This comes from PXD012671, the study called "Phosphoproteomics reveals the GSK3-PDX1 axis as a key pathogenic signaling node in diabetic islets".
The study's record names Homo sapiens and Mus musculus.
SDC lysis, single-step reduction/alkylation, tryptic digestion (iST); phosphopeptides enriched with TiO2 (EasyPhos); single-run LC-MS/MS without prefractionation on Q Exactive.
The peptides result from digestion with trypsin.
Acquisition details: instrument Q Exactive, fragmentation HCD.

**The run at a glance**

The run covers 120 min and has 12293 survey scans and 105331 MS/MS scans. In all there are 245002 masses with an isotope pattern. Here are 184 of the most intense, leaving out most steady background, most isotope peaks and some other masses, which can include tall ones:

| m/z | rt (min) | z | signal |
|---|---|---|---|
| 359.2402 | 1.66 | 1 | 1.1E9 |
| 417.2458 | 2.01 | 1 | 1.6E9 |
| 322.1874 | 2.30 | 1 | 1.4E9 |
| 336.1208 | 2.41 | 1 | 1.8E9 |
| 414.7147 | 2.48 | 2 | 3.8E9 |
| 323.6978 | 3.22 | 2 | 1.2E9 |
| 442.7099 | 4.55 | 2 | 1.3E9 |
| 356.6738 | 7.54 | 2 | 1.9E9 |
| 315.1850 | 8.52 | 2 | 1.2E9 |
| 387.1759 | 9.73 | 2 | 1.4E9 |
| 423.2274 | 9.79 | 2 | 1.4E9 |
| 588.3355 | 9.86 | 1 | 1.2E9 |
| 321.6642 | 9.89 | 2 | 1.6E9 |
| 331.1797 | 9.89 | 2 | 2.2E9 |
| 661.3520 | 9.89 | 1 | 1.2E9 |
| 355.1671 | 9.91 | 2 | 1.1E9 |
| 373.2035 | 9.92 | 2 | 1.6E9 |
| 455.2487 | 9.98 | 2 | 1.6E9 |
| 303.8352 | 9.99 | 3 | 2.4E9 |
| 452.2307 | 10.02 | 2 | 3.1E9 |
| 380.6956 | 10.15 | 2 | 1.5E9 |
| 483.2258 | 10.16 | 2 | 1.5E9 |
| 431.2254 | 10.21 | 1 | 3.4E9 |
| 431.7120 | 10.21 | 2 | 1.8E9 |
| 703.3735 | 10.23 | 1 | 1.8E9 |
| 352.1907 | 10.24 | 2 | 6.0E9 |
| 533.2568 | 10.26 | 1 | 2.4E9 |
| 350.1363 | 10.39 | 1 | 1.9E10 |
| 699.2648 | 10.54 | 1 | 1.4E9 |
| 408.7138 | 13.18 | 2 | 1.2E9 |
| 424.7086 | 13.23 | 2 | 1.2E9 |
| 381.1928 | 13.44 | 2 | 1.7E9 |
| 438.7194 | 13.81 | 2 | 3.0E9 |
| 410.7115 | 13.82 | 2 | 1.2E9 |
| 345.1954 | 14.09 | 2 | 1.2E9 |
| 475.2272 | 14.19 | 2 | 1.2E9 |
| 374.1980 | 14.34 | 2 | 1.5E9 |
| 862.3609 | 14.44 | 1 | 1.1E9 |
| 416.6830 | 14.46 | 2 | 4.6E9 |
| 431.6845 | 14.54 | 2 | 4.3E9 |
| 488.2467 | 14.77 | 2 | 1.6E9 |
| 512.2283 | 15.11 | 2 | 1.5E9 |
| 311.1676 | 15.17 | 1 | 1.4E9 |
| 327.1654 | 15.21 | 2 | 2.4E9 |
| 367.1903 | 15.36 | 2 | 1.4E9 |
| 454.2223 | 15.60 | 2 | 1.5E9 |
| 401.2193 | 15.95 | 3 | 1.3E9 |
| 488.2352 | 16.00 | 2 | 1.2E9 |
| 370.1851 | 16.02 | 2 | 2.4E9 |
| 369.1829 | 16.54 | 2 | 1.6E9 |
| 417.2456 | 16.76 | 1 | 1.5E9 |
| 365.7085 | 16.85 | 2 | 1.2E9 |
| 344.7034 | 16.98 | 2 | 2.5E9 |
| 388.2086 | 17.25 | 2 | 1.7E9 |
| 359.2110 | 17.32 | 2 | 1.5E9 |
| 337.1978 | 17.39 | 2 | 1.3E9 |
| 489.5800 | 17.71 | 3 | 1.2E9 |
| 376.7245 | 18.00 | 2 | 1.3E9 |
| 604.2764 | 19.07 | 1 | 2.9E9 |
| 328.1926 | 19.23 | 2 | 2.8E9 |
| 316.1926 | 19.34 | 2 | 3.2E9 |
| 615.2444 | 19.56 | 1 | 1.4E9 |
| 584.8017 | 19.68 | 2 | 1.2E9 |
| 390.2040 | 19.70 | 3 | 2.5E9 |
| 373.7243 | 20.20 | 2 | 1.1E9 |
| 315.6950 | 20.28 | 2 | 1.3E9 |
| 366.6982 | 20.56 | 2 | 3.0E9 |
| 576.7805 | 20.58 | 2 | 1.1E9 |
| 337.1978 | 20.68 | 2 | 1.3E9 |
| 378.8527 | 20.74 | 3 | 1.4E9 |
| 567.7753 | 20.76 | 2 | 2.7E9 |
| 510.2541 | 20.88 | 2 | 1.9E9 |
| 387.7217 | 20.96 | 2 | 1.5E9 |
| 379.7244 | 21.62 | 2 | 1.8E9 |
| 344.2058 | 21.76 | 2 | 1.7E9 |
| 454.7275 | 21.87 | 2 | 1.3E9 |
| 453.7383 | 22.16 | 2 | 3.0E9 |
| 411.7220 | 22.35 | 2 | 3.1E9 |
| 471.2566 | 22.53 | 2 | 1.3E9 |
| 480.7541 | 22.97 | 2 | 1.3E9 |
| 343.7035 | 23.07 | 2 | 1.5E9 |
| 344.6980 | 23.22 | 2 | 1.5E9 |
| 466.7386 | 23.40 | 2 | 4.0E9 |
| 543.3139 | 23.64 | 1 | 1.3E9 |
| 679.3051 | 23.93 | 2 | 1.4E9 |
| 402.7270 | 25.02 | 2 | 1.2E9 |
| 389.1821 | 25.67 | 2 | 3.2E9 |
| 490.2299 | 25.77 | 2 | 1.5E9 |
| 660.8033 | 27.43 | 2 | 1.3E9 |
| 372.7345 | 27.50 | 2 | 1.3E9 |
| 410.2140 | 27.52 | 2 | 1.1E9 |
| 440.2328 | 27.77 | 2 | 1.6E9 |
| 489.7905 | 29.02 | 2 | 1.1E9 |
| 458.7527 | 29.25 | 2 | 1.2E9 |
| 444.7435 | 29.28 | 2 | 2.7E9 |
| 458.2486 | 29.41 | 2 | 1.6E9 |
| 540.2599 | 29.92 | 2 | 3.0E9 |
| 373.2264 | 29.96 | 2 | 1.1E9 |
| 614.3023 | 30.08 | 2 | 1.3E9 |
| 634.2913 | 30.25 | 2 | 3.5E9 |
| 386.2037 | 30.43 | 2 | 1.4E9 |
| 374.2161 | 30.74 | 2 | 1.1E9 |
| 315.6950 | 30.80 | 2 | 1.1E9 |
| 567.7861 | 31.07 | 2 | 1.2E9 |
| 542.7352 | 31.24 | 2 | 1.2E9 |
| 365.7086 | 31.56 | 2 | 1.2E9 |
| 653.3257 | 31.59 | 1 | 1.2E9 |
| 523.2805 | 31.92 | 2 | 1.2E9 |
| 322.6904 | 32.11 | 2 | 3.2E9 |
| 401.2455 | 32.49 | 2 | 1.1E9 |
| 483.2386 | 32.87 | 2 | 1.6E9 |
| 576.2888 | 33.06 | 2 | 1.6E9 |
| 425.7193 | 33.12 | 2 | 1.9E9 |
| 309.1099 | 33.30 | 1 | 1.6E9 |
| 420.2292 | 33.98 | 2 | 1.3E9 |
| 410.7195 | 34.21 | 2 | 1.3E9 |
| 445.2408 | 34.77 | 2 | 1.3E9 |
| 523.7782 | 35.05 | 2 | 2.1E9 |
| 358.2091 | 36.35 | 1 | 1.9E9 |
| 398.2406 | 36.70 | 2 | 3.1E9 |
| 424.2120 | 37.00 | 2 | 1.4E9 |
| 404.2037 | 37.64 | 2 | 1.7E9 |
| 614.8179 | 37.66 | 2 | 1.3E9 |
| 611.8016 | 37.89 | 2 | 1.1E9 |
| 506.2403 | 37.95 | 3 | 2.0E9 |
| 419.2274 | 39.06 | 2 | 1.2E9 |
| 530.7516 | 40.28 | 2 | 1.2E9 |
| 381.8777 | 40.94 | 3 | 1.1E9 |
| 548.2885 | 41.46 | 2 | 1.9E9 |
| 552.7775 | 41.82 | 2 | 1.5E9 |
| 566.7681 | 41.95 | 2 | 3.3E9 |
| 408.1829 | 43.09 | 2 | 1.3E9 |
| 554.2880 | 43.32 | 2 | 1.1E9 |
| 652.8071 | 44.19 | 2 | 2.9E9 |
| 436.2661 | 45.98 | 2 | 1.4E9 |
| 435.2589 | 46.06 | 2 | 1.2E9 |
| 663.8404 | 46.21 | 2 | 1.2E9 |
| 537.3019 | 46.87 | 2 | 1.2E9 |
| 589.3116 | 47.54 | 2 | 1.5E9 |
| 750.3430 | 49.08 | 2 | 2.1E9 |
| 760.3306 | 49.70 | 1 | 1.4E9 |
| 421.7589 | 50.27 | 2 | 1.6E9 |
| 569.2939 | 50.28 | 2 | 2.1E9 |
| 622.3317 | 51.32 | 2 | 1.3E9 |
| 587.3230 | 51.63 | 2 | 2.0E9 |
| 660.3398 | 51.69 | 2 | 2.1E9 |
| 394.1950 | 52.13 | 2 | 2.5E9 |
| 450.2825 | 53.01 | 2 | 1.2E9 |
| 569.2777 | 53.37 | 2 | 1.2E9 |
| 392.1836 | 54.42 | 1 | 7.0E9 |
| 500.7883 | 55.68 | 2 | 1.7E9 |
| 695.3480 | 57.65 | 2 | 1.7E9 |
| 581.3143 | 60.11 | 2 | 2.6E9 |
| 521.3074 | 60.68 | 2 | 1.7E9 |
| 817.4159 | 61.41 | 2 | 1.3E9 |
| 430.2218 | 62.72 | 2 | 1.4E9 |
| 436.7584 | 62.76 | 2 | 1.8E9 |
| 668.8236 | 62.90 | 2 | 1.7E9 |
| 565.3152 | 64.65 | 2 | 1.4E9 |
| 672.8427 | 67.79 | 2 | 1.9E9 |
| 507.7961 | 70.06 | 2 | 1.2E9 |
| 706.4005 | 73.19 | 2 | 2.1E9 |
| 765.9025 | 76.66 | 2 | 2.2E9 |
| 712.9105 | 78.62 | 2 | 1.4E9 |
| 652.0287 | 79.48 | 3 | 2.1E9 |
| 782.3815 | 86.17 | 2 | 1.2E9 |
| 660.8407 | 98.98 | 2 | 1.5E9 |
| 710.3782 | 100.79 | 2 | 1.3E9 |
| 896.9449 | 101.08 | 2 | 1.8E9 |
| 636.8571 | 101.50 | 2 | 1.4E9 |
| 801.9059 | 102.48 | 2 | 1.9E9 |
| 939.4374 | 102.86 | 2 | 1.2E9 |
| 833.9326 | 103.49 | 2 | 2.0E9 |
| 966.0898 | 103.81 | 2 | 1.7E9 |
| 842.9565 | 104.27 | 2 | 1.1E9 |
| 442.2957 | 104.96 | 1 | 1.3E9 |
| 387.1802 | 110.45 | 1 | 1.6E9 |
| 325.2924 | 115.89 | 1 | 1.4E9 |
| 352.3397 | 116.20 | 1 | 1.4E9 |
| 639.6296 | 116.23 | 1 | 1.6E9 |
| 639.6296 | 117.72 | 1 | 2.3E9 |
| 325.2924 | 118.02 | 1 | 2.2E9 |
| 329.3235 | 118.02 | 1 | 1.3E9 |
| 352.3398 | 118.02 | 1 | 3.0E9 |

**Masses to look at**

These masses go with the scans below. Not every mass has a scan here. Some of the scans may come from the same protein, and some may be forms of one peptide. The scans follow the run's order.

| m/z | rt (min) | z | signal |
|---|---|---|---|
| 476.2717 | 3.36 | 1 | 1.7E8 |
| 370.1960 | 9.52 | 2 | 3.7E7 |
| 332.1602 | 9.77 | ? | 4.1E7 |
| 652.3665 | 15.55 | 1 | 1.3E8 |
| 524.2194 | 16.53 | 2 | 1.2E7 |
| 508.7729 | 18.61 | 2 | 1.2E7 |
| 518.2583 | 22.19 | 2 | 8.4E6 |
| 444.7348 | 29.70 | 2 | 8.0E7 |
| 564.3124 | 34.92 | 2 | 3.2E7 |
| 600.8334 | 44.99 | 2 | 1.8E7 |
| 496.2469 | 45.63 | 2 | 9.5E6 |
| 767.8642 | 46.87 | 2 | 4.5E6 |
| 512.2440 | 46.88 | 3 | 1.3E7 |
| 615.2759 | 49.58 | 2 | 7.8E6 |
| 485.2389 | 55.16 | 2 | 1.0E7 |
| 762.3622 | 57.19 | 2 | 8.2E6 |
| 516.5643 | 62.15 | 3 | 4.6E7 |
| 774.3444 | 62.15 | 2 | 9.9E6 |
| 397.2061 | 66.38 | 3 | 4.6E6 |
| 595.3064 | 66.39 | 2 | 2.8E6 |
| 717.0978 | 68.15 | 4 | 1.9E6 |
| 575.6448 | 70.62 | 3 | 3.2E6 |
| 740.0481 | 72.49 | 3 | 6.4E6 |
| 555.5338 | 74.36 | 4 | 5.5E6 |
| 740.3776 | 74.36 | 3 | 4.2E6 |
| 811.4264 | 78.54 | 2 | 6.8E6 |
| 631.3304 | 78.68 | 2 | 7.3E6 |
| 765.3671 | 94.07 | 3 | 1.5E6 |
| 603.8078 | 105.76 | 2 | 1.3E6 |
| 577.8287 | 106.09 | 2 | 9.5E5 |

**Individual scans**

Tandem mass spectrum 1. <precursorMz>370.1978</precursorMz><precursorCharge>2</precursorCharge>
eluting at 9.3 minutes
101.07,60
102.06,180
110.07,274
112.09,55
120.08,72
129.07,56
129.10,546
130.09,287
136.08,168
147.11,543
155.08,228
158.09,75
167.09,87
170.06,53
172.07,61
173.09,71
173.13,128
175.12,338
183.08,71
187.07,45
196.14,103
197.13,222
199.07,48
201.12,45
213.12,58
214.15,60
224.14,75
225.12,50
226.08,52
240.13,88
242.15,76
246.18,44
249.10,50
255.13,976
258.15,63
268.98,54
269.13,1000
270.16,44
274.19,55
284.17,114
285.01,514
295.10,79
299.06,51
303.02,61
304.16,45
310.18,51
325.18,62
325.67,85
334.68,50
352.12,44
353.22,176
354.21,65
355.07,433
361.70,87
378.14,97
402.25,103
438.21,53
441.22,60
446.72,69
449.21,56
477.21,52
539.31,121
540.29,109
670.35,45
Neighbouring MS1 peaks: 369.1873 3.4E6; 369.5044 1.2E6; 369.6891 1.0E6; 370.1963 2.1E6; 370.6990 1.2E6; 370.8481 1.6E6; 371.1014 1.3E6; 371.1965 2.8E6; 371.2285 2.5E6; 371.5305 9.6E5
Top hit: unassigned

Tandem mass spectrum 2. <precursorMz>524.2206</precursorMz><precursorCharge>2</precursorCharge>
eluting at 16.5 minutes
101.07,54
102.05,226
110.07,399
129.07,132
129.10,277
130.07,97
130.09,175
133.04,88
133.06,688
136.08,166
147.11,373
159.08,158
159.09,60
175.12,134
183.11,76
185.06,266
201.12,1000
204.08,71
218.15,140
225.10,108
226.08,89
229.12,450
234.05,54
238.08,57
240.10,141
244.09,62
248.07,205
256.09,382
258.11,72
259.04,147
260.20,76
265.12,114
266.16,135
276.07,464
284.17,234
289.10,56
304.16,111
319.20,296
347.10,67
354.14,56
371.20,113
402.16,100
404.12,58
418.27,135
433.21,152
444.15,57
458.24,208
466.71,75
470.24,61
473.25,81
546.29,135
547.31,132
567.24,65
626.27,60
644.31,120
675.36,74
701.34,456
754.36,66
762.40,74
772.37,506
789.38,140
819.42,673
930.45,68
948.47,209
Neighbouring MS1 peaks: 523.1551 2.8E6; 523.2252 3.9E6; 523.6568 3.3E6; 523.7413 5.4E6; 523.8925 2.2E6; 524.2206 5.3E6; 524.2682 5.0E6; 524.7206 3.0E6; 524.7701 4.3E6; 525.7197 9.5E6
Top hit: DC[Carbamidomethyl]AGWSSHK (99%)
Source protein: Syntenin-2 (SDCBP2, Q9H190)
Peak annotations: 772.37: y7; 276.07: b2; 701.34: y6; 110.07: H immonium; 147.11: y1; 129.10: y1-H2O; 284.17: y2; 458.24: y4; 248.07: a2; 130.09: y1-NH3; 266.16: y2-H2O; 644.31: y5; 371.20: y3; 133.04: C(cam) immonium; 466.71: y8++; 347.10: b3; 754.36: y7-H2O; 159.09: W immonium; 404.12: b4; 289.10: int(C[Carbamidomethyl]AG)

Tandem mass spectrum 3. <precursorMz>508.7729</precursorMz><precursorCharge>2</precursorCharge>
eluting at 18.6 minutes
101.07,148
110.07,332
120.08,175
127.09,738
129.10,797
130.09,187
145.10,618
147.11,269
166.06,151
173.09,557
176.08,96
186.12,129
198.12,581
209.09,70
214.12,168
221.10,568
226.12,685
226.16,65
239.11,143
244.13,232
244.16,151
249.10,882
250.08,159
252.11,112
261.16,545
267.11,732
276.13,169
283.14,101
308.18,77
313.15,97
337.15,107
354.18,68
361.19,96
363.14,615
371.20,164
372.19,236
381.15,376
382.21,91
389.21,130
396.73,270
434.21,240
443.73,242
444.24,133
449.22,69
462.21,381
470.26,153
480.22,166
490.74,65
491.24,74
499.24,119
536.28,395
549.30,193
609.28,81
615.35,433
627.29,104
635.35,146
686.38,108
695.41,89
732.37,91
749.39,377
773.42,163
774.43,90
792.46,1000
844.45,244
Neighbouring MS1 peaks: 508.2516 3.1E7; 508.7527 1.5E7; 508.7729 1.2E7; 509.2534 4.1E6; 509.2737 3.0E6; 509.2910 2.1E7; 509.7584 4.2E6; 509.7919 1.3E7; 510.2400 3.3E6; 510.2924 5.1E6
Top hit: TAASAPANVSK (99%)
Source protein: RalBP1-associated Eps domain-containing protein 1 (REPS1, Q96D71)
Peak annotations: 129.10: y1-H2O; 226.12: b3-H2O; 145.10: a2; 173.09: b2; 615.35: y6; 147.11: y1; 844.45: y9; 372.19: int(ANVS); 244.13: b3; 130.09: y1-NH3; 773.42: y8; 499.24: b6; 686.38: y7; 283.14: int(PAN); 313.15: b4-H2O; 382.21: int(PANV); 308.18: y6++; 354.18: int(APAN)
Probably co-isolated: EHNVFQNK (2+), giving 261.16: y2; 267.11: b2; 381.15: b3; 389.21: y3; 480.22: b4; 536.28: y4; 627.29: b5; 635.35: y5; 749.39: y6

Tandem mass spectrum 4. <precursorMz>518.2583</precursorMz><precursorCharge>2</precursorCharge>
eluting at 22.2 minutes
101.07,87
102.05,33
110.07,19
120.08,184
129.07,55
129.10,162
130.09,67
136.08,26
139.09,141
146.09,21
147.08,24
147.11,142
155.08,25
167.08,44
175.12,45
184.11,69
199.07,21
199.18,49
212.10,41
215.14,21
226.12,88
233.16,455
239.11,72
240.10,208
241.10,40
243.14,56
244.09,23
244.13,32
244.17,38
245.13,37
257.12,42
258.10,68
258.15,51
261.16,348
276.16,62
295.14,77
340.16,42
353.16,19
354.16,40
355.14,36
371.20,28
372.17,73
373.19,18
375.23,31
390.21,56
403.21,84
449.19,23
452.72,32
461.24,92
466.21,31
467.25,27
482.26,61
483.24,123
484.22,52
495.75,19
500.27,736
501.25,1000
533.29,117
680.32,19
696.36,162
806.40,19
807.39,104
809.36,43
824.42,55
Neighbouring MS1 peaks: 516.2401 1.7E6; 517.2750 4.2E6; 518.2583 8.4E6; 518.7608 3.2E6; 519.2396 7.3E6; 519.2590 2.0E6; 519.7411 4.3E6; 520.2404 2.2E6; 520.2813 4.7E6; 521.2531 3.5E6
Top hit: [Carbamidomethyl]-GPQYGTVEK (85%)
Source protein: Protein kinase C and casein kinase substrate in neurons protein 2 (PACSIN2, Q9UNF0)
Peak annotations: 129.10: y1-H2O; 696.36: y6; 147.11: y1; 533.29: y5; 807.39: y7-NH3; 461.24: y8++; 101.07: Q immonium; 184.11: a2; 130.09: y1-NH3; 276.16: y2; 824.42: y7; 340.16: b3; 212.10: b2; 102.05: E immonium; 452.72: y8-NH3++; 375.23: y3; 136.08: Y immonium; 806.40: y7-H2O

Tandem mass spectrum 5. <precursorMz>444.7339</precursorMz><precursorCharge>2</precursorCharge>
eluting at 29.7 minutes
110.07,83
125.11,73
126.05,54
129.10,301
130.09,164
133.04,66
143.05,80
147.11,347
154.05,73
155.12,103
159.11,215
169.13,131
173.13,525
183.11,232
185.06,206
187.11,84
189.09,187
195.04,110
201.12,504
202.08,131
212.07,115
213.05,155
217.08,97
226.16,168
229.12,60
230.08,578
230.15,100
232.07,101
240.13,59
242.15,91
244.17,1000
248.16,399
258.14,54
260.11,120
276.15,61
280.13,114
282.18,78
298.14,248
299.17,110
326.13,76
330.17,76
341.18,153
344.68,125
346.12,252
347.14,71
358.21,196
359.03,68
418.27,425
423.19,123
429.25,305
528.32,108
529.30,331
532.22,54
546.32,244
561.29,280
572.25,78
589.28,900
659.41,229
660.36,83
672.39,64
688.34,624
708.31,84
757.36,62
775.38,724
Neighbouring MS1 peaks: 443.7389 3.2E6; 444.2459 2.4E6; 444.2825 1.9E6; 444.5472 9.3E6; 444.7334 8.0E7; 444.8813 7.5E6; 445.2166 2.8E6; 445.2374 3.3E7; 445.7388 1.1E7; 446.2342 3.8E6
Top hit: LSVC[Carbamidomethyl]ANPK (99%)
Source protein: C-C motif chemokine 20 (CCL20, P78556)
Peak annotations: 244.17: y2; 589.28: y5; 775.38: y7; 688.34: y6; 173.13: a2; 201.12: b2; 147.11: y1; 429.25: y4; 129.10: y1-H2O; 346.12: int(C[Carbamidomethyl]AN); 183.11: b2-H2O; 159.11: int(SV-CO); 358.21: y3; 226.16: y2-H2O; 130.09: y1-NH3; 341.18: y3-NH3; 344.68: y6++; 260.11: int(VC[Carbamidomethyl]); 232.07: int(C[Carbamidomethyl]A); 187.11: int(SV); 572.25: y5-NH3; 282.18: b3-H2O; 347.14: int(SVC[Carbamidomethyl]); 133.04: C(cam) immonium; 757.36: y7-H2O

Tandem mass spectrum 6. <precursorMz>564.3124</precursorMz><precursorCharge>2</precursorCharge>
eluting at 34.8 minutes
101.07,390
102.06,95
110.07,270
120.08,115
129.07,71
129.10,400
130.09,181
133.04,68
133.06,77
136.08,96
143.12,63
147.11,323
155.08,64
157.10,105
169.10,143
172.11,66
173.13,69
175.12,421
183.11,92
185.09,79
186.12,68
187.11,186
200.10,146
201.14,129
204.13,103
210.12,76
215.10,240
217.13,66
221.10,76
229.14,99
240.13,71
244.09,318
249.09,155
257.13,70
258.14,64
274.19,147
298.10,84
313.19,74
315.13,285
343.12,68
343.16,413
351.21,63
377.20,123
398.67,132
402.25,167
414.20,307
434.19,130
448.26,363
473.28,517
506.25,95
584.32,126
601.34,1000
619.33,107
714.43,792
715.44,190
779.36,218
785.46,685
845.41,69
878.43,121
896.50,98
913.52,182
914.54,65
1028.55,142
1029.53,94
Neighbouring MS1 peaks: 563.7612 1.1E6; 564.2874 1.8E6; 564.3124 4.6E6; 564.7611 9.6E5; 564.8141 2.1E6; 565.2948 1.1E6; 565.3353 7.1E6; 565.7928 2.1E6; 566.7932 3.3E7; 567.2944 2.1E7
Top hit: VDQAIQAQVR (99%)
Source protein: Syntenin-2 (SDCBP2, Q9H190)
Peak annotations: 601.34: y5; 714.43: y6; 785.46: y7; 473.28: y4; 175.12: y1; 343.16: b3; 101.07: Q immonium; 244.09: int(DQ); 414.20: b4; 315.13: int(DQA); 215.10: b2; 187.11: a2; 913.52: y8; 402.25: y3; 274.19: y2; 200.10: int(QA); 1028.55: y9; 584.32: y5-NH3; 896.50: y8-NH3; 313.19: int(QAI); 172.11: int(QA-CO)
Probably co-isolated: M[Oxidation]TVC[Carbamidomethyl]LETEK (2+), giving 147.11: y1; 249.09: b2; 377.20: y3; 506.25: y4; 619.33: y5; 779.36: y6; 878.43: y7

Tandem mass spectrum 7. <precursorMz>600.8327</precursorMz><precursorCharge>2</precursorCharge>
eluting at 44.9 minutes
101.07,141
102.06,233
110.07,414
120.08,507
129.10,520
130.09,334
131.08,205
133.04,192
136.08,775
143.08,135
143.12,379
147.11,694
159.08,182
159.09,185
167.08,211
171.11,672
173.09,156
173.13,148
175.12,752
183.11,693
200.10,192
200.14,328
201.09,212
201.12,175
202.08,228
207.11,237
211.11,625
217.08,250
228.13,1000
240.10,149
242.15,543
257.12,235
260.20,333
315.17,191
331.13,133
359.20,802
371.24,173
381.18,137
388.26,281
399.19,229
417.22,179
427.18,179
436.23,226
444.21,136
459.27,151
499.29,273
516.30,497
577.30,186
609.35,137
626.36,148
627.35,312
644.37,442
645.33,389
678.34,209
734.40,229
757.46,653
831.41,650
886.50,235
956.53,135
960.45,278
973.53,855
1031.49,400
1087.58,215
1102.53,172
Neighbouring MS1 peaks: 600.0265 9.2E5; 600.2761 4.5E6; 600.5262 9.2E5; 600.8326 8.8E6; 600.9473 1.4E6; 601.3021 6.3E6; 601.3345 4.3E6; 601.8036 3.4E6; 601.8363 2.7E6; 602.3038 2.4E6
Top hit: LNSELQQQLK (99%)
Source protein: RalBP1-associated Eps domain-containing protein 1 (REPS1, Q96D71) (or a close relative)
Peak annotations: 228.13: b2; 973.53: y8; 147.11: y1; 757.46: y6; 211.11: b2-NH3; 129.10: y1-H2O; 644.37: y5; 130.09: y1-NH3; 260.20: y2; 200.14: a2; 627.35: y5-NH3; 388.26: y3; 499.29: y4-NH3; 886.50: y7; 102.06: E immonium; 1087.58: y9; 315.17: b3; 427.18: b4-NH3; 101.07: Q immonium; 444.21: b4; 331.13: int(NSE)
Probably co-isolated: VAAEWEVQNR (2+), giving 171.11: b2; 175.12: y1; 242.15: b3; 417.22: y3; 645.33: y5; 831.41: y6; 960.45: y7; 1031.49: y8; 1102.53: y9

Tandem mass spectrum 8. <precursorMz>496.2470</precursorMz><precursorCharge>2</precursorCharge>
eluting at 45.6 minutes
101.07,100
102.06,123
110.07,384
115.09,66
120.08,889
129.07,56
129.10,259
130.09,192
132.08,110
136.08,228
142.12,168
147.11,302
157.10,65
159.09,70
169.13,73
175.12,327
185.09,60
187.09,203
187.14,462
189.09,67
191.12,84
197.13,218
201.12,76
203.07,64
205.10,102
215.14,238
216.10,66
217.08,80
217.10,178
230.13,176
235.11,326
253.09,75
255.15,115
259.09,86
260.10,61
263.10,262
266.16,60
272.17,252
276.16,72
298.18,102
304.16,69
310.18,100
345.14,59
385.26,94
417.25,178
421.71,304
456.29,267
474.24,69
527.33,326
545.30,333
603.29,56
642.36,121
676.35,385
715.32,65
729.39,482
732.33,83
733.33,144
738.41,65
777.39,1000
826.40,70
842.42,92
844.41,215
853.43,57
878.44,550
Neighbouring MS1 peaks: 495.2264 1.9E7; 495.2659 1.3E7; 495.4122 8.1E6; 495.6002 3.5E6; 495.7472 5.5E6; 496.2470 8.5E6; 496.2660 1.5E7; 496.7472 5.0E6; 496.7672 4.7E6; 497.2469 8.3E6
Top hit: FDSDAAIPR (99%)
Source protein: HLA class I histocompatibility antigen, alpha chain F (HLA-F, P30511)
Peak annotations: 120.08: F immonium; 729.39: y7; 175.12: y1; 527.33: y5; 235.11: a2; 456.29: y4; 263.10: b2; 272.17: y2; 844.41: y8; 642.36: y6; 255.15: y2-NH3; 385.26: y3; 826.40: y8-H2O; 345.14: int(SDAA)

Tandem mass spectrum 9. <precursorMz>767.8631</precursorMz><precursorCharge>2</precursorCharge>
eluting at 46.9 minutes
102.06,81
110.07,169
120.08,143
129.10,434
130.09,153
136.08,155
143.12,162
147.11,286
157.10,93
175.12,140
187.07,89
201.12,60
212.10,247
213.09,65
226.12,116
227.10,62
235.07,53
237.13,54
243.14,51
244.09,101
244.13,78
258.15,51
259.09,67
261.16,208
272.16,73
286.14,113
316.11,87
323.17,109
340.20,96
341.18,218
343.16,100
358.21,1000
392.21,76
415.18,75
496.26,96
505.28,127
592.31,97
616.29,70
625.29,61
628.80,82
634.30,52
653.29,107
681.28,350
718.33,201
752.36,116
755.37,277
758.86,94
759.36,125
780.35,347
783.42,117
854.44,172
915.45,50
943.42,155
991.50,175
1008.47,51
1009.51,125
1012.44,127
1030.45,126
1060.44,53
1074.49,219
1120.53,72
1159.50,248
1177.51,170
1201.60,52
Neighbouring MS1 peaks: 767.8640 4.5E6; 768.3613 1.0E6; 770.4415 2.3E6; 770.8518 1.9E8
Top hit: VGEEEHVYSFPNK (99%)
Source protein: Paxillin (PXN, P49023)
Peak annotations: 358.21: y3; 129.10: a2; 681.28: b6; 780.35: b7; 147.11: y1; 755.37: y6; 1159.50: b10-H2O; 212.10: int(PN); 341.18: y3-NH3; 261.16: y2; 718.33: y12++; 991.50: y8; 854.44: y7; 1177.51: b10; 110.07: H immonium; 943.42: b8; 136.08: Y immonium; 130.09: y1-NH3; 120.08: F immonium; 1012.44: b9-H2O; 505.28: y4; 1030.45: b9; 759.36: precursor-NH3++; 752.36: a7; 286.14: b3; 653.29: a6; 592.31: y5; 340.20: y3-H2O; 496.26: y8++; 758.86: precursor-H2O++; 157.10: b2; 187.07: int(GE); 316.11: int(GEE); 102.06: E immonium; 244.13: y2-NH3; 415.18: b4; 1120.53: y9; 616.29: y10-H2O++; 259.09: int(EE); 625.29: y10++; 237.13: int(HV); 258.15: a3

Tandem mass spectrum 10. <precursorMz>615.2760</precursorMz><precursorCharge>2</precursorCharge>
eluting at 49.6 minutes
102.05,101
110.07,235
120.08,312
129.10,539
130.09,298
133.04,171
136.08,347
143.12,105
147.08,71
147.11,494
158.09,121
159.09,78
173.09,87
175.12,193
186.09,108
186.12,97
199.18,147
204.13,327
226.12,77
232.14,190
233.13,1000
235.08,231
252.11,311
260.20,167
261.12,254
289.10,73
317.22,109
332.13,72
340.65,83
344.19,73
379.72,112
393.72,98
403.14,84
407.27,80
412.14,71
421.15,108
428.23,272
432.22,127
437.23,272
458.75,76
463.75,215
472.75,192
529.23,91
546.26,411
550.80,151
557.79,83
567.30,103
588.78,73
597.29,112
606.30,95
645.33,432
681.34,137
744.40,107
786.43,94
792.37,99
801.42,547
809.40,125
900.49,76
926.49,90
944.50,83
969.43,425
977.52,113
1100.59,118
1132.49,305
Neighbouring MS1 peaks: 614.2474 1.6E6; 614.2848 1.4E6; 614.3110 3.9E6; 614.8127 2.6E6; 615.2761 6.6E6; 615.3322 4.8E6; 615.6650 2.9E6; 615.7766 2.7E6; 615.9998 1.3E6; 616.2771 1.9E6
Top hit: PYC[Carbamidomethyl]QNC[Carbamidomethyl]FLK (99%)
Source protein: Paxillin (PXN, P49023)
Peak annotations: 233.13: a2; 129.10: y1-H2O; 147.11: y1; 969.43: y7; 136.08: Y immonium; 120.08: F immonium; 1132.49: y8; 130.09: y1-NH3; 261.12: b2; 133.04: C(cam) immonium; 260.20: y2; 681.34: y5; 809.40: y6; 421.15: b3; 567.30: y4; 792.37: y6-NH3; 403.14: b3-H2O; 407.27: y3

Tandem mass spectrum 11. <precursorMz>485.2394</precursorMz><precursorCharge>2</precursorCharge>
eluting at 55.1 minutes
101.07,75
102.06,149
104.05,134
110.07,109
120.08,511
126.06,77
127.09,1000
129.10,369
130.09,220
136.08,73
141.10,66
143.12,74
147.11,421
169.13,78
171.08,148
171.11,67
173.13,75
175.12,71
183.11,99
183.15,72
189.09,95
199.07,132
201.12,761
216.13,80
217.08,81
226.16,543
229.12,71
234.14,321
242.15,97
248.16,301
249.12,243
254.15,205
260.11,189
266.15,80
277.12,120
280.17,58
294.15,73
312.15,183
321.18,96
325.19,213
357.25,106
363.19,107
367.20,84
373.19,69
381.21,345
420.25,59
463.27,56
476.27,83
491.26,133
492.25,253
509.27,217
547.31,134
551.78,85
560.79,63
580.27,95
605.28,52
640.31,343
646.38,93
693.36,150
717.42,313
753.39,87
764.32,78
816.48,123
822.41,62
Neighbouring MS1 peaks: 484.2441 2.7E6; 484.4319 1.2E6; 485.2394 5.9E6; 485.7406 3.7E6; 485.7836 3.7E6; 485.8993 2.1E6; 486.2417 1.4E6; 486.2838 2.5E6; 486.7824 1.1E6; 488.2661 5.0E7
Top hit: FEIC[Carbamidomethyl]VSSK (99%)
Source protein: Endonuclease/exonuclease/phosphatase family domain-containing protein 1 (EEPD1, Q7L9B9)
Peak annotations: 120.08: F immonium; 147.11: y1; 129.10: y1-H2O; 234.14: y2; 249.12: a2; 130.09: y1-NH3; 693.36: y6; 102.06: E immonium; 277.12: b2; 321.18: y3; 580.27: y5; 216.13: y2-H2O; 822.41: y7; 420.25: y4
Probably co-isolated: ESLMQFSK (2+), giving 217.08: b2; 381.21: y3; 509.27: y4; 640.31: y5; 753.39: y6

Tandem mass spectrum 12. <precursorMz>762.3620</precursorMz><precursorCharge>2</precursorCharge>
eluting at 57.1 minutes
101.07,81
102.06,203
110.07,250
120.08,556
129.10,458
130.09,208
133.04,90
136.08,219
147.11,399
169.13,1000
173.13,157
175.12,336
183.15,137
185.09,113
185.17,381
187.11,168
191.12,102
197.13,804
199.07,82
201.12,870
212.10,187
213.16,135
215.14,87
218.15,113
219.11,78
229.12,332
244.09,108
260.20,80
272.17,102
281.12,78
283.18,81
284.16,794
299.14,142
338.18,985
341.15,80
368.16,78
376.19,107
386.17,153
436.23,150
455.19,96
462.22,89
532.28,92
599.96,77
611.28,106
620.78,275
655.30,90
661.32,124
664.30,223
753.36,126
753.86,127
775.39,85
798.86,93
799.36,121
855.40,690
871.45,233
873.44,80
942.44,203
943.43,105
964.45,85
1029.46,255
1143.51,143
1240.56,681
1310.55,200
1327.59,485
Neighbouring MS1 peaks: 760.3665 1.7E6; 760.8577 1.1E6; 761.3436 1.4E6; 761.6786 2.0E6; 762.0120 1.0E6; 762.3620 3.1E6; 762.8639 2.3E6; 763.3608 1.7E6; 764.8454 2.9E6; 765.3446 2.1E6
Top hit: PVSPNSSPFGTDYR (99%)
Source protein: CTTNBP2 N-terminal-like protein (CTTNBP2NL, Q9P2B4)
Peak annotations: 169.13: a2; 338.18: y2; 197.13: b2; 284.16: b3; 855.40: y7; 1240.56: y11; 120.08: F immonium; 1327.59: y12; 175.12: y1; 620.78: y11++; 1029.46: y9; 664.30: y12++; 136.08: Y immonium; 942.44: y8; 212.10: int(PN); 187.11: int(VS); 386.17: int(SPNS); 1143.51: y10; 299.14: int(SPN); 753.86: precursor-H2O++ iso1; 753.36: precursor-H2O++; 185.09: int(SP); 611.28: y5; 281.12: int(SPN-H2O)

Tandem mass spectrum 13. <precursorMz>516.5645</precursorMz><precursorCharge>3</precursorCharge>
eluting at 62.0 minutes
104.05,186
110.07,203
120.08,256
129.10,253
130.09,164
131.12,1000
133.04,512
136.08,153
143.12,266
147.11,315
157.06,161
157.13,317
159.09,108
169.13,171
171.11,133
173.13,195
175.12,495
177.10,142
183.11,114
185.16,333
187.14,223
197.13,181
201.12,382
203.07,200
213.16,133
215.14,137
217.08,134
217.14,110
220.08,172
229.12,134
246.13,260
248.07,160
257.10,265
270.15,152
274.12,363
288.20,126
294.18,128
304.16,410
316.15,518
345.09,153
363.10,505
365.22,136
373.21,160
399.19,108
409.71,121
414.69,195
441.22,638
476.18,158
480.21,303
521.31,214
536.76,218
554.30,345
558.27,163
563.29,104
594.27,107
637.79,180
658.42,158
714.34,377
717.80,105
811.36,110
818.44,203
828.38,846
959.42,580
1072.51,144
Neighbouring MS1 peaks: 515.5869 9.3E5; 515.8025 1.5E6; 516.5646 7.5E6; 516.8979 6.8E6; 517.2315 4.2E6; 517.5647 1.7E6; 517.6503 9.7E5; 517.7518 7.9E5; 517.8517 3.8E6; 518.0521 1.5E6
Top hit: LC[Carbamidomethyl]SDLMNC[Carbamidomethyl]LHER (99%)
Source protein: Protein kinase C and casein kinase substrate in neurons protein 2 (PACSIN2, Q9UNF0)
Peak annotations: 828.38: y6; 441.22: y3; 959.42: y7; 316.15: int(SDL); 133.04: C(cam) immonium; 363.10: int(C[Carbamidomethyl]SD); 175.12: y1; 304.16: y2; 714.34: y5; 274.12: b2; 554.30: y4; 480.21: y7++; 246.13: a2; 536.76: y8++; 110.07: H immonium; 414.69: y6++; 104.05: M immonium; 637.79: y10++; 476.18: b4; 345.09: int(C[Carbamidomethyl]SD-H2O); 1072.51: y8; 811.36: y6-NH3; 594.27: y9++; 717.80: y11++

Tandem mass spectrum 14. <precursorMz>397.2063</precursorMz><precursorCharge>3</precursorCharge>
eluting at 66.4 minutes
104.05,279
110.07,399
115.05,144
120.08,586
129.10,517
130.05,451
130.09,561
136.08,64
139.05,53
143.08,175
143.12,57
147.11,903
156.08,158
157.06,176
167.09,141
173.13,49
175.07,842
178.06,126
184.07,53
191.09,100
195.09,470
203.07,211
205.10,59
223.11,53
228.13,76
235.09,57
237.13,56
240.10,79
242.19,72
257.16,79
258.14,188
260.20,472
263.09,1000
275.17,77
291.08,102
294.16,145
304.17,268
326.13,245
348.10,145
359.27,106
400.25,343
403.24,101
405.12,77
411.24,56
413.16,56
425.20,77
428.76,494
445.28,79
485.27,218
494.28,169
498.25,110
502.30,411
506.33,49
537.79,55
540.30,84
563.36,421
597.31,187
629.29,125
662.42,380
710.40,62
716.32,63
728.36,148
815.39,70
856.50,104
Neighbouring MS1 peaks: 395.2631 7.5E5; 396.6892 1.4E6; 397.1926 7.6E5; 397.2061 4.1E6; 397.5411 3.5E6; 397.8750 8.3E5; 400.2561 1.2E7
Top hit: DSMGHVGFVIK (99%)
Source protein: Syntenin-2 (SDCBP2, Q9H190)
Peak annotations: 147.11: y1; 175.07: a2; 120.08: F immonium; 130.09: y1-NH3; 129.10: y1-H2O; 428.76: y8++; 260.20: y2; 195.09: int(GH); 563.36: y5; 110.07: H immonium; 662.42: y6; 400.25: y7++; 104.05: M immonium; 304.17: int(VGF); 326.13: int(MGH); 203.07: b2; 494.28: y9++; 294.16: int(GHV); 167.09: int(GH-CO); 359.27: y3; 856.50: y8; 403.24: int(VGFV); 425.20: int(MGHV); 242.19: y2-H2O; 205.10: int(GF); 413.16: int(SMGH); 237.13: int(HV); 537.79: y10++; 506.33: y4

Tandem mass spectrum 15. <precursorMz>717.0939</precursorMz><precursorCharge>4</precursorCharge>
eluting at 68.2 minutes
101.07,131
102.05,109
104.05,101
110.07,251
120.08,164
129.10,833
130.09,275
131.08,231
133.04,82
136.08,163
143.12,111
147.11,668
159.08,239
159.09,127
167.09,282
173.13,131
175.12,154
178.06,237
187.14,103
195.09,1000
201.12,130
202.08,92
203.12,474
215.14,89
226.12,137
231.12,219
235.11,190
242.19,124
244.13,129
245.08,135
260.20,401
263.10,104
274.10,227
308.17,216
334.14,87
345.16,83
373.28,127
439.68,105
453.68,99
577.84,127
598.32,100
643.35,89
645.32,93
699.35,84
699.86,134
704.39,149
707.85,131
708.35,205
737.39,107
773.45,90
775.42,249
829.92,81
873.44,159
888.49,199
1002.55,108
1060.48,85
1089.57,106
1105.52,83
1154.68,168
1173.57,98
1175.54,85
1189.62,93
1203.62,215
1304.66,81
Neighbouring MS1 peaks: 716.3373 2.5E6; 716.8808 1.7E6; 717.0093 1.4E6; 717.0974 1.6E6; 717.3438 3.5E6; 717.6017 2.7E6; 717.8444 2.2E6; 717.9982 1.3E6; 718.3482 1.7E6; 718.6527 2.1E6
Top hit: GHIEDC[Carbamidomethyl]GHWTQM[Oxidation]DKPTEVNQILIK (90%)
Source protein: Bifunctional epoxide hydrolase 2 (EPHX2, P34913)
Peak annotations: 195.09: b2; 129.10: y1-H2O; 147.11: y1; 260.20: y2; 167.09: a2; 130.09: y1-NH3; 110.07: H immonium; 308.17: b3; 1154.68: y10; 101.07: Q immonium; 159.09: W immonium; 577.84: y10++; 373.28: y3; 242.19: y2-H2O; 102.05: E immonium; 187.14: y3++; 104.05: M immonium; 453.68: b8++; 133.04: C(cam) immonium
Probably co-isolated: MVNSNLASVEELK (2+), giving 231.12: b2; 345.16: b3; 704.39: y6; 775.42: y7; 1002.55: y9; 1089.57: y10; 1203.62: y11

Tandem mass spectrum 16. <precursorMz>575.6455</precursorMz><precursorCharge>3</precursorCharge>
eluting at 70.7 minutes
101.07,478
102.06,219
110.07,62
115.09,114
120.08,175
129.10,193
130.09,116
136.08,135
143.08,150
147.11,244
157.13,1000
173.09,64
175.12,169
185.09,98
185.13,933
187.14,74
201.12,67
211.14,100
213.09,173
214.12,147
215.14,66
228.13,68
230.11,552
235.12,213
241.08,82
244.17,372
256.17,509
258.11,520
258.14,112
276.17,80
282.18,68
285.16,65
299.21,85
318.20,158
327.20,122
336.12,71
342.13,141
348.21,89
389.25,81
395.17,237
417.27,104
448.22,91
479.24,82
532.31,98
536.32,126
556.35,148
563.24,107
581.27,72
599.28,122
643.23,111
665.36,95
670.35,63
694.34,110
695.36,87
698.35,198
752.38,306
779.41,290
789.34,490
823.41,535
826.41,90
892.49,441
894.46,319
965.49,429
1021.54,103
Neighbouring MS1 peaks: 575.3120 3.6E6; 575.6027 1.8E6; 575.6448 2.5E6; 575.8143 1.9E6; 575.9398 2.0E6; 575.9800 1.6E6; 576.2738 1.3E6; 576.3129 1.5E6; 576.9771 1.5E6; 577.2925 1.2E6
Top hit: RPEESVQETLAAAVPK (90%)
Source protein: Huntingtin (HTT, P42858)
Peak annotations: 101.07: Q immonium; 244.17: y2; 147.11: y1; 102.06: E immonium; 698.35: b6; 129.10: y1-H2O; 556.35: y6; 599.28: b5; 130.09: y1-NH3; 826.41: b7; 581.27: b5-H2O; 670.35: a6

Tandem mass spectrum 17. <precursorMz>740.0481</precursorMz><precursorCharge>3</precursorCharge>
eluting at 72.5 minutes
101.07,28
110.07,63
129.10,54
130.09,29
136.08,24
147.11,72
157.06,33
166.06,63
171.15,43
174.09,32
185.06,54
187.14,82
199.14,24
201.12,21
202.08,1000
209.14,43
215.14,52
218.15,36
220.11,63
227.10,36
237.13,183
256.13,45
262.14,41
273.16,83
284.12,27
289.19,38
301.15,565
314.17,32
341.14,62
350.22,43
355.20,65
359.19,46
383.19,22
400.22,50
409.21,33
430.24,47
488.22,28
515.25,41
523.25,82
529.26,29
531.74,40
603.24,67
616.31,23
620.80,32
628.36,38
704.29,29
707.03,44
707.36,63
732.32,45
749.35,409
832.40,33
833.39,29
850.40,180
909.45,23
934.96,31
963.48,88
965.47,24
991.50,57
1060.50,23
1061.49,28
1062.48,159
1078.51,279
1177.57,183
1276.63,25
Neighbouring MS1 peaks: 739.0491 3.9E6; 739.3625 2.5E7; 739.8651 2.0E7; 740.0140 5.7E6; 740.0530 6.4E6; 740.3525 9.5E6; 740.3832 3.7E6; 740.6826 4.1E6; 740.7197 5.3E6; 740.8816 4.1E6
Top hit: VHLDIQVGEHANNYPEIAAK (90%)
Source protein: Transmembrane emp24 domain-containing protein 4 (TMED4, Q7Z7H5)
Peak annotations: 237.13: b2; 147.11: y1; 707.36: y19+++ iso1; 110.07: H immonium; 991.50: y18++; 129.10: y1-H2O; 707.03: y19+++; 350.22: b3; 209.14: a2; 628.36: y6; 289.19: y3; 218.15: y2; 934.96: y17++; 130.09: y1-NH3; 101.07: Q immonium; 136.08: Y immonium; 965.47: b17++; 201.12: y2-NH3
Probably co-isolated: TLAQAMLNNAQPDQYEAPDK (3+), giving 215.14: b2; 262.14: y2; 359.19: y3; 616.31: b6; 850.40: y7; 1062.48: y9

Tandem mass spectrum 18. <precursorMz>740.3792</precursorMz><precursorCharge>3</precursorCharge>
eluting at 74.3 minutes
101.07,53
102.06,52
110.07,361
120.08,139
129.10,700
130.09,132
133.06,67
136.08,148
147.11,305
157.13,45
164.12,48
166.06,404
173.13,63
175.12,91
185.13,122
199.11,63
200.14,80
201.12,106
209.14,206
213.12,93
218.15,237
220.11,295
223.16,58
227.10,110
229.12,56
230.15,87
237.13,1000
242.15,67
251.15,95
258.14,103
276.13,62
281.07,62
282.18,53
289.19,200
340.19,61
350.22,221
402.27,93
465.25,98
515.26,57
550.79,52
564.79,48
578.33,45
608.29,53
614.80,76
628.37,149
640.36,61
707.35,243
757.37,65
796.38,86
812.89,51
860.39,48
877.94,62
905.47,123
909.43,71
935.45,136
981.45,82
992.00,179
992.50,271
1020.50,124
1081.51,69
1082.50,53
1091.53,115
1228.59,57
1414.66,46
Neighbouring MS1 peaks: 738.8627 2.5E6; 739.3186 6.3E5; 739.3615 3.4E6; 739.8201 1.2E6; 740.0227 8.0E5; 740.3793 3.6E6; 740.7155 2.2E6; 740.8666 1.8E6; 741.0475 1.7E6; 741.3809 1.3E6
Compared with scan 17, this peptide measures about 0.99 Da heavier. The peaks in common include scan 17's b2, b3, y1, y2, y3 and y6. Shifted by that mass, divided by the ion's charge: that scan's y17++ to 935.45, y18++ to 992.00, y19+++ to 707.35.
Top hit: VHLDIQVGEHAN[Deamidated]NYPEIAAK (85%)
Source protein: Transmembrane emp24 domain-containing protein 4 (TMED4, Q7Z7H5)
Peak annotations: 237.13: b2; 129.10: y1-H2O; 110.07: H immonium; 147.11: y1; 992.50: b18-H2O++; 707.35: y19+++; 218.15: y2; 350.22: b3; 209.14: a2; 289.19: y3; 992.00: y18++; 628.37: y6; 136.08: Y immonium; 935.45: y17++; 130.09: y1-NH3; 1020.50: y9; 905.47: y8; 185.13: int(IA); 1091.53: y10; 227.10: int(PE); 201.12: y2-NH3; 465.25: b4; 251.15: int(HL); 402.27: y4; 796.38: b14++; 200.14: y2-H2O; 614.80: y11++; 909.43: b16++; 242.15: int(IQ); 757.37: y14++; 199.11: int(PE-CO); 877.94: y16++; 340.19: int(PEI); 223.16: int(HL-CO); 1228.59: y11; 229.12: int(LD); 101.07: Q immonium; 102.06: E immonium; 812.89: y15-NH3++; 564.79: b10++; 1414.66: y13; 578.33: b5; 157.13: int(IA-CO)

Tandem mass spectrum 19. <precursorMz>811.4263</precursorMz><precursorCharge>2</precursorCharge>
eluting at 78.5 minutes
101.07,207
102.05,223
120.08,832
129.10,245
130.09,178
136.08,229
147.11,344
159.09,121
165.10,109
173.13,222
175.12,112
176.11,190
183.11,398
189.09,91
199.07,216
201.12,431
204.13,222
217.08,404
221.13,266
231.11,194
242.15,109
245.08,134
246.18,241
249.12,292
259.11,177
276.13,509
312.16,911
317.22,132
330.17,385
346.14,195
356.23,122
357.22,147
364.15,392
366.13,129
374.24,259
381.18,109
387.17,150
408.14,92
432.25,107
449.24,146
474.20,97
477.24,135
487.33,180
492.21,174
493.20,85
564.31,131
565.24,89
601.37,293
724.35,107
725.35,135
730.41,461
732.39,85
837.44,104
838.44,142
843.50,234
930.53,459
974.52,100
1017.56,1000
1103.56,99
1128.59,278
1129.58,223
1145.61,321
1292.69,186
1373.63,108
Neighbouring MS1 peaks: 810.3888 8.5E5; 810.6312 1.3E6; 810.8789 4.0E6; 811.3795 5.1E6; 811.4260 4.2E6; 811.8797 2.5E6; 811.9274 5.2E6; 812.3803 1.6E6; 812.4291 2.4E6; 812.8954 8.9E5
Top hit: ISEFQSSIENLQVK (99%)
Source protein: Guanine nucleotide exchange factor VAV2 (VAV2, P52735)
Peak annotations: 1017.56: y9; 312.16: b3-H2O; 120.08: F immonium; 276.13: int(FQ); 730.41: y6; 930.53: y8; 201.12: b2; 217.08: int(SE); 183.11: b2-H2O; 364.15: int(SEF); 330.17: b3; 147.11: y1; 1145.61: y10; 601.37: y5; 1128.59: y10-NH3; 374.24: y3; 129.10: y1-H2O; 246.18: y2; 843.50: y7; 102.05: E immonium; 173.13: a2; 199.07: int(SE-H2O); 101.07: Q immonium; 346.14: int(SEF-H2O); 1292.69: y11; 487.33: y4; 130.09: y1-NH3; 492.21: int(SEFQ); 357.22: y3-NH3; 449.24: a4; 477.24: b4; 564.31: y10-H2O++; 356.23: y3-H2O; 242.15: int(LQ); 189.09: int(SE-CO)

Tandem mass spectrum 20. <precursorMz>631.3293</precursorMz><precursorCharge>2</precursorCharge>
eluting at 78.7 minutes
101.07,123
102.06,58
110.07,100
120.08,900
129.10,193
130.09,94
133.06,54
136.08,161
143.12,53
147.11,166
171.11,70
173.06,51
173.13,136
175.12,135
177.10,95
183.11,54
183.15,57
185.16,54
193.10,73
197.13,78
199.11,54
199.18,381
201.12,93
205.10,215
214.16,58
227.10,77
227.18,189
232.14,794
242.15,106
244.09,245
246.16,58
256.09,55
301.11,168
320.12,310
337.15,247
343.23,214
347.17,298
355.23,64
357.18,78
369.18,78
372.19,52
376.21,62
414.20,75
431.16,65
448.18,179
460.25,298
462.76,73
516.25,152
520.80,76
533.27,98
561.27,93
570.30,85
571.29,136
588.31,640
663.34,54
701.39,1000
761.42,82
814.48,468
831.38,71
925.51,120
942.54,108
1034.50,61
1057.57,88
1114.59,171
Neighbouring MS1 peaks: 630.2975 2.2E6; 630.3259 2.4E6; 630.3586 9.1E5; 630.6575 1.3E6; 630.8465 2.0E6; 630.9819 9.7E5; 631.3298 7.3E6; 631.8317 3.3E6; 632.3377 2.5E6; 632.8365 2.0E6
Top hit: FGDQLLQIDGR (99%)
Source protein: Syntenin-2 (SDCBP2, Q9H190)
Peak annotations: 701.39: y6; 120.08: F immonium; 232.14: y2; 588.31: y5; 814.48: y7; 199.18: int(LL-CO); 320.12: b3; 460.25: y4; 347.17: y3; 244.09: int(DQ); 205.10: b2; 227.18: int(LL); 448.18: b4; 1114.59: y10; 301.11: int(GDQ); 571.29: y5-NH3; 175.12: y1; 101.07: Q immonium; 925.51: y8-NH3; 942.54: y8; 242.15: int(QL); 533.27: a5; 177.10: a2; 561.27: b5; 1057.57: y9; 570.30: y5-H2O; 357.18: int(DQL); 414.20: int(GDQL); 462.76: y8-H2O++; 431.16: b4-NH3; 355.23: int(QLL); 214.16: int(QL-CO); 173.06: int(GD)

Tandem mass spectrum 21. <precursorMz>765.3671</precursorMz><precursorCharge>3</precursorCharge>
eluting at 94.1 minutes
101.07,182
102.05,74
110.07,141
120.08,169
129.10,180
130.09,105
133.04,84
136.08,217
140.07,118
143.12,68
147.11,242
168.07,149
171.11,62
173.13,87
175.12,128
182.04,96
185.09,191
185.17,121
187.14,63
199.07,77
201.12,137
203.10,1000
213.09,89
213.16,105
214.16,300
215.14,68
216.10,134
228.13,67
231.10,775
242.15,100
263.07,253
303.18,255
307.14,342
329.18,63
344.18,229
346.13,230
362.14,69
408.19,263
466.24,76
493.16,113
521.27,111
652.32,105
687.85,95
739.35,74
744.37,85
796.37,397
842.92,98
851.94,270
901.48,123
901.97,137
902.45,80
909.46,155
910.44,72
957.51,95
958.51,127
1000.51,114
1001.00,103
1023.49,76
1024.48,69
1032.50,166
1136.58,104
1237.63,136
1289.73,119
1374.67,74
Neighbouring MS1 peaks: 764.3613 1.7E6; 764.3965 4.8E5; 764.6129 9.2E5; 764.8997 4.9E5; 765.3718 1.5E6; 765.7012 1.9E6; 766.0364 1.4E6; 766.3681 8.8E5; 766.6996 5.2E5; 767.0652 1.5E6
Top hit: TEDM[Oxidation]VSQLHTNLLGSMLTC[Carbamidomethyl]K (99%)
Source protein: 3-oxoacyl-[acyl-carrier-protein] reductase (CBR4, Q8N4T8)
Peak annotations: 203.10: a2; 231.10: b2; 796.37: y7; 307.14: y2; 214.16: int(QL-CO); 851.94: y15++; 408.19: y3; 263.07: int(DM[Oxidation]); 147.11: y1; 346.13: b3; 101.07: Q immonium; 129.10: y1-H2O; 1032.50: y18++; 909.46: y8; 110.07: H immonium; 1237.63: y11; 216.10: int(SQ); 493.16: b4; 521.27: y4; 652.32: y5; 130.09: y1-NH3; 1136.58: y10; 242.15: int(QL); 687.85: y12++; 213.09: b2-H2O; 133.04: C(cam) immonium; 1023.49: y18-H2O++; 466.24: int(SQLH); 739.35: y6; 102.05: E immonium; 362.14: int(DM[Oxidation]V); 143.12: int(LG-CO); 215.14: int(LT); 228.13: int(NL); 329.18: int(SQL); 187.14: int(LT-CO); 171.11: int(LG)

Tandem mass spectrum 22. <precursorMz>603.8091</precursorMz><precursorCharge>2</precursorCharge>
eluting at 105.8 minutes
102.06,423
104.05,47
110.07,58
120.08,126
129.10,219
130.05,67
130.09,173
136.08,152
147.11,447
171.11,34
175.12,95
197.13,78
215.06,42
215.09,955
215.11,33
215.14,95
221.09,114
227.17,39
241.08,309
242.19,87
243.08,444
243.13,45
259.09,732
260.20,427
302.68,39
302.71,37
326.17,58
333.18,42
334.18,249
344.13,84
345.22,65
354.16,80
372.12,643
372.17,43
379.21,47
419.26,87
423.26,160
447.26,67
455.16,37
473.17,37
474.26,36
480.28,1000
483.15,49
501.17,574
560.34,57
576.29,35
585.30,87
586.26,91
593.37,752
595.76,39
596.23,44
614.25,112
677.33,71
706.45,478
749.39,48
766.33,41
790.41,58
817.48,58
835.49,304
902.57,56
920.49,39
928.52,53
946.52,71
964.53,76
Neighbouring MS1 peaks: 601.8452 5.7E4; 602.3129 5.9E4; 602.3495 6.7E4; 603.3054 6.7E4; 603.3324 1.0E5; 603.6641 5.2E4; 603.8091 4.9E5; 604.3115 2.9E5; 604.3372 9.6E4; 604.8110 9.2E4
Top hit: C[Pyro-carbamidomethyl]VEEILGYLK (75%)
Source protein: Huntingtin (HTT, P42858), if the peptide is right
Peak annotations: 480.28: y4; 215.09: a2; 593.37: y5; 259.09: int(EE); 372.12: b3; 501.17: b4; 706.45: y6; 147.11: y1; 243.08: b2; 260.20: y2; 102.06: E immonium; 241.08: int(EE-H2O); 835.49: y7; 334.18: int(LGY); 129.10: y1-H2O; 130.09: y1-NH3; 423.26: y3; 136.08: Y immonium; 221.09: int(GY); 614.25: b5; 215.14: int(EI-CO); 242.19: y2-H2O; 344.13: a3; 354.16: int(EEI-H2O); 964.53: y8; 946.52: y8-H2O; 817.48: y7-H2O; 483.15: b4-H2O; 243.13: int(EI); 596.23: b5-H2O; 372.17: int(EEI); 227.17: int(IL); 473.17: a4; 474.26: y8-NH3++; 171.11: int(LG)

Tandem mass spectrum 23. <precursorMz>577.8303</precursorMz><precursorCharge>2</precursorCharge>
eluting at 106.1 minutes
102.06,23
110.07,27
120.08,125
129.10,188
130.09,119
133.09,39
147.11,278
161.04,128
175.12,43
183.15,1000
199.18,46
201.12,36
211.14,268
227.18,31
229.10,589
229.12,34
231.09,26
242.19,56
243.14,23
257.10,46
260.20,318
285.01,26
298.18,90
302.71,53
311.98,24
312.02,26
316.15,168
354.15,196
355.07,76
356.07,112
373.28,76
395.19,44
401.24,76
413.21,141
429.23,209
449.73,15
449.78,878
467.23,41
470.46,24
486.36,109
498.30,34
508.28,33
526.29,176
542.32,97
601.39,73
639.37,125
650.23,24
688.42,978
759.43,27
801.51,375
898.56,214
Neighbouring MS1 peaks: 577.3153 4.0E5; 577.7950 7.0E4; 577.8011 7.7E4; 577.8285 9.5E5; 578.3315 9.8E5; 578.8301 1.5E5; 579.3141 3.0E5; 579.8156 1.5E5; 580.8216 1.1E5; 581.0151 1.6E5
Top hit: C[Pyro-carbamidomethyl]IPISDLILK (75%)
Source protein: Solute carrier family 49 member 4 (SLC49A4, Q96SL1), if the peptide is right
Peak annotations: 183.15: int(IP-CO); 688.42: y6; 449.78: y8++; 229.10: a2; 801.51: y7; 260.20: y2; 147.11: y1; 211.14: int(IP); 898.56: y8; 429.23: int(ISDL); 354.15: b3; 129.10: y1-H2O; 526.29: int(PISDL); 316.15: int(ISD); 413.21: int(PISD); 639.37: int(PISDLI); 130.09: y1-NH3; 486.36: y4; 298.18: int(PIS); 373.28: y3; 601.39: y5; 242.19: y2-H2O; 257.10: b2; 199.18: int(LI-CO); 467.23: b4; 201.12: int(IS); 227.18: int(LI)

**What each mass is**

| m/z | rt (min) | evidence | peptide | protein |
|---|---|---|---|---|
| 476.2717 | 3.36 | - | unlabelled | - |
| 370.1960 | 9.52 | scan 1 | unlabelled | - |
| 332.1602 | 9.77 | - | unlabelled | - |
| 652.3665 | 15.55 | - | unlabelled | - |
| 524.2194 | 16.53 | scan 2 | DC[Carbamidomethyl]AGWSSHK | SDCBP2 |
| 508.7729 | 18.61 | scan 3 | TAASAPANVSK | REPS1 |
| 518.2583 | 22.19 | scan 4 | [Carbamidomethyl]-GPQYGTVEK | PACSIN2 |
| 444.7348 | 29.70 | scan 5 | LSVC[Carbamidomethyl]ANPK | CCL20 |
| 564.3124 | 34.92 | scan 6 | VDQAIQAQVR | SDCBP2 |
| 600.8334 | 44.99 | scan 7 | LNSELQQQLK | REPS1 (or a close relative) |
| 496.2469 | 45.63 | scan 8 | FDSDAAIPR | HLA-F |
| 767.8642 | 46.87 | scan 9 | VGEEEHVYSFPNK | PXN |
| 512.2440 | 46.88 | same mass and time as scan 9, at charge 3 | VGEEEHVYSFPNK | PXN |
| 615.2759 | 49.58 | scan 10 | PYC[Carbamidomethyl]QNC[Carbamidomethyl]FLK | PXN |
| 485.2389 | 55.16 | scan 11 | FEIC[Carbamidomethyl]VSSK | EEPD1 |
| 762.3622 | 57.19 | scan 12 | PVSPNSSPFGTDYR | CTTNBP2NL |
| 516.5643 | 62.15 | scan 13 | LC[Carbamidomethyl]SDLMNC[Carbamidomethyl]LHER | PACSIN2 |
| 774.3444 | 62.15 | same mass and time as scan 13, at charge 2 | LC[Carbamidomethyl]SDLMNC[Carbamidomethyl]LHER | PACSIN2 |
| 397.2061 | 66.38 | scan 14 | DSMGHVGFVIK | SDCBP2 |
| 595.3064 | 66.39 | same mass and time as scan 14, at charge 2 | DSMGHVGFVIK | SDCBP2 |
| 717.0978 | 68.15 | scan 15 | GHIEDC[Carbamidomethyl]GHWTQM[Oxidation]DKPTEVNQILIK | EPHX2 |
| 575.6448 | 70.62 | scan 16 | RPEESVQETLAAAVPK | HTT |
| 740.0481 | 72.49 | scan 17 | VHLDIQVGEHANNYPEIAAK | TMED4 |
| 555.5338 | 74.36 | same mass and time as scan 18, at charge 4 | VHLDIQVGEHAN[Deamidated]NYPEIAAK | TMED4 |
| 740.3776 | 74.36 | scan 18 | VHLDIQVGEHAN[Deamidated]NYPEIAAK | TMED4 |
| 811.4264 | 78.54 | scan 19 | ISEFQSSIENLQVK | VAV2 |
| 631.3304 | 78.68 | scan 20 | FGDQLLQIDGR | SDCBP2 |
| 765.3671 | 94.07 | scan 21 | TEDM[Oxidation]VSQLHTNLLGSMLTC[Carbamidomethyl]K | CBR4 |
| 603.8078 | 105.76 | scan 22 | C[Pyro-carbamidomethyl]VEEILGYLK (uncertain) | HTT, if the peptide is right |
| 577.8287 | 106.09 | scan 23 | C[Pyro-carbamidomethyl]IPISDLILK (uncertain) | SLC49A4, if the peptide is right |

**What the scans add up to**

- Scans 2, 6, 14 and 20: 4 peptides of Syntenin-2 (SDCBP2, Q9H190). These scans cover residues 13-22, 148-167 and 198-208 of its 292 residues.
- Scans 3 and 7: 2 peptides of RalBP1-associated Eps domain-containing protein 1 (REPS1, Q96D71). These scans cover residues 681-691 and 765-774 of its 796 residues. 1 of the peptides could also come from a close relative.
- Scans 4 and 13: 2 peptides of Protein kinase C and casein kinase substrate in neurons protein 2 (PACSIN2, Q9UNF0). These scans cover residues 37-48 and 73-81 of its 486 residues.
- Scans 9 and 10: 2 peptides of Paxillin (PXN, P49023). These scans cover residues 111-123 and 580-588 of its 591 residues.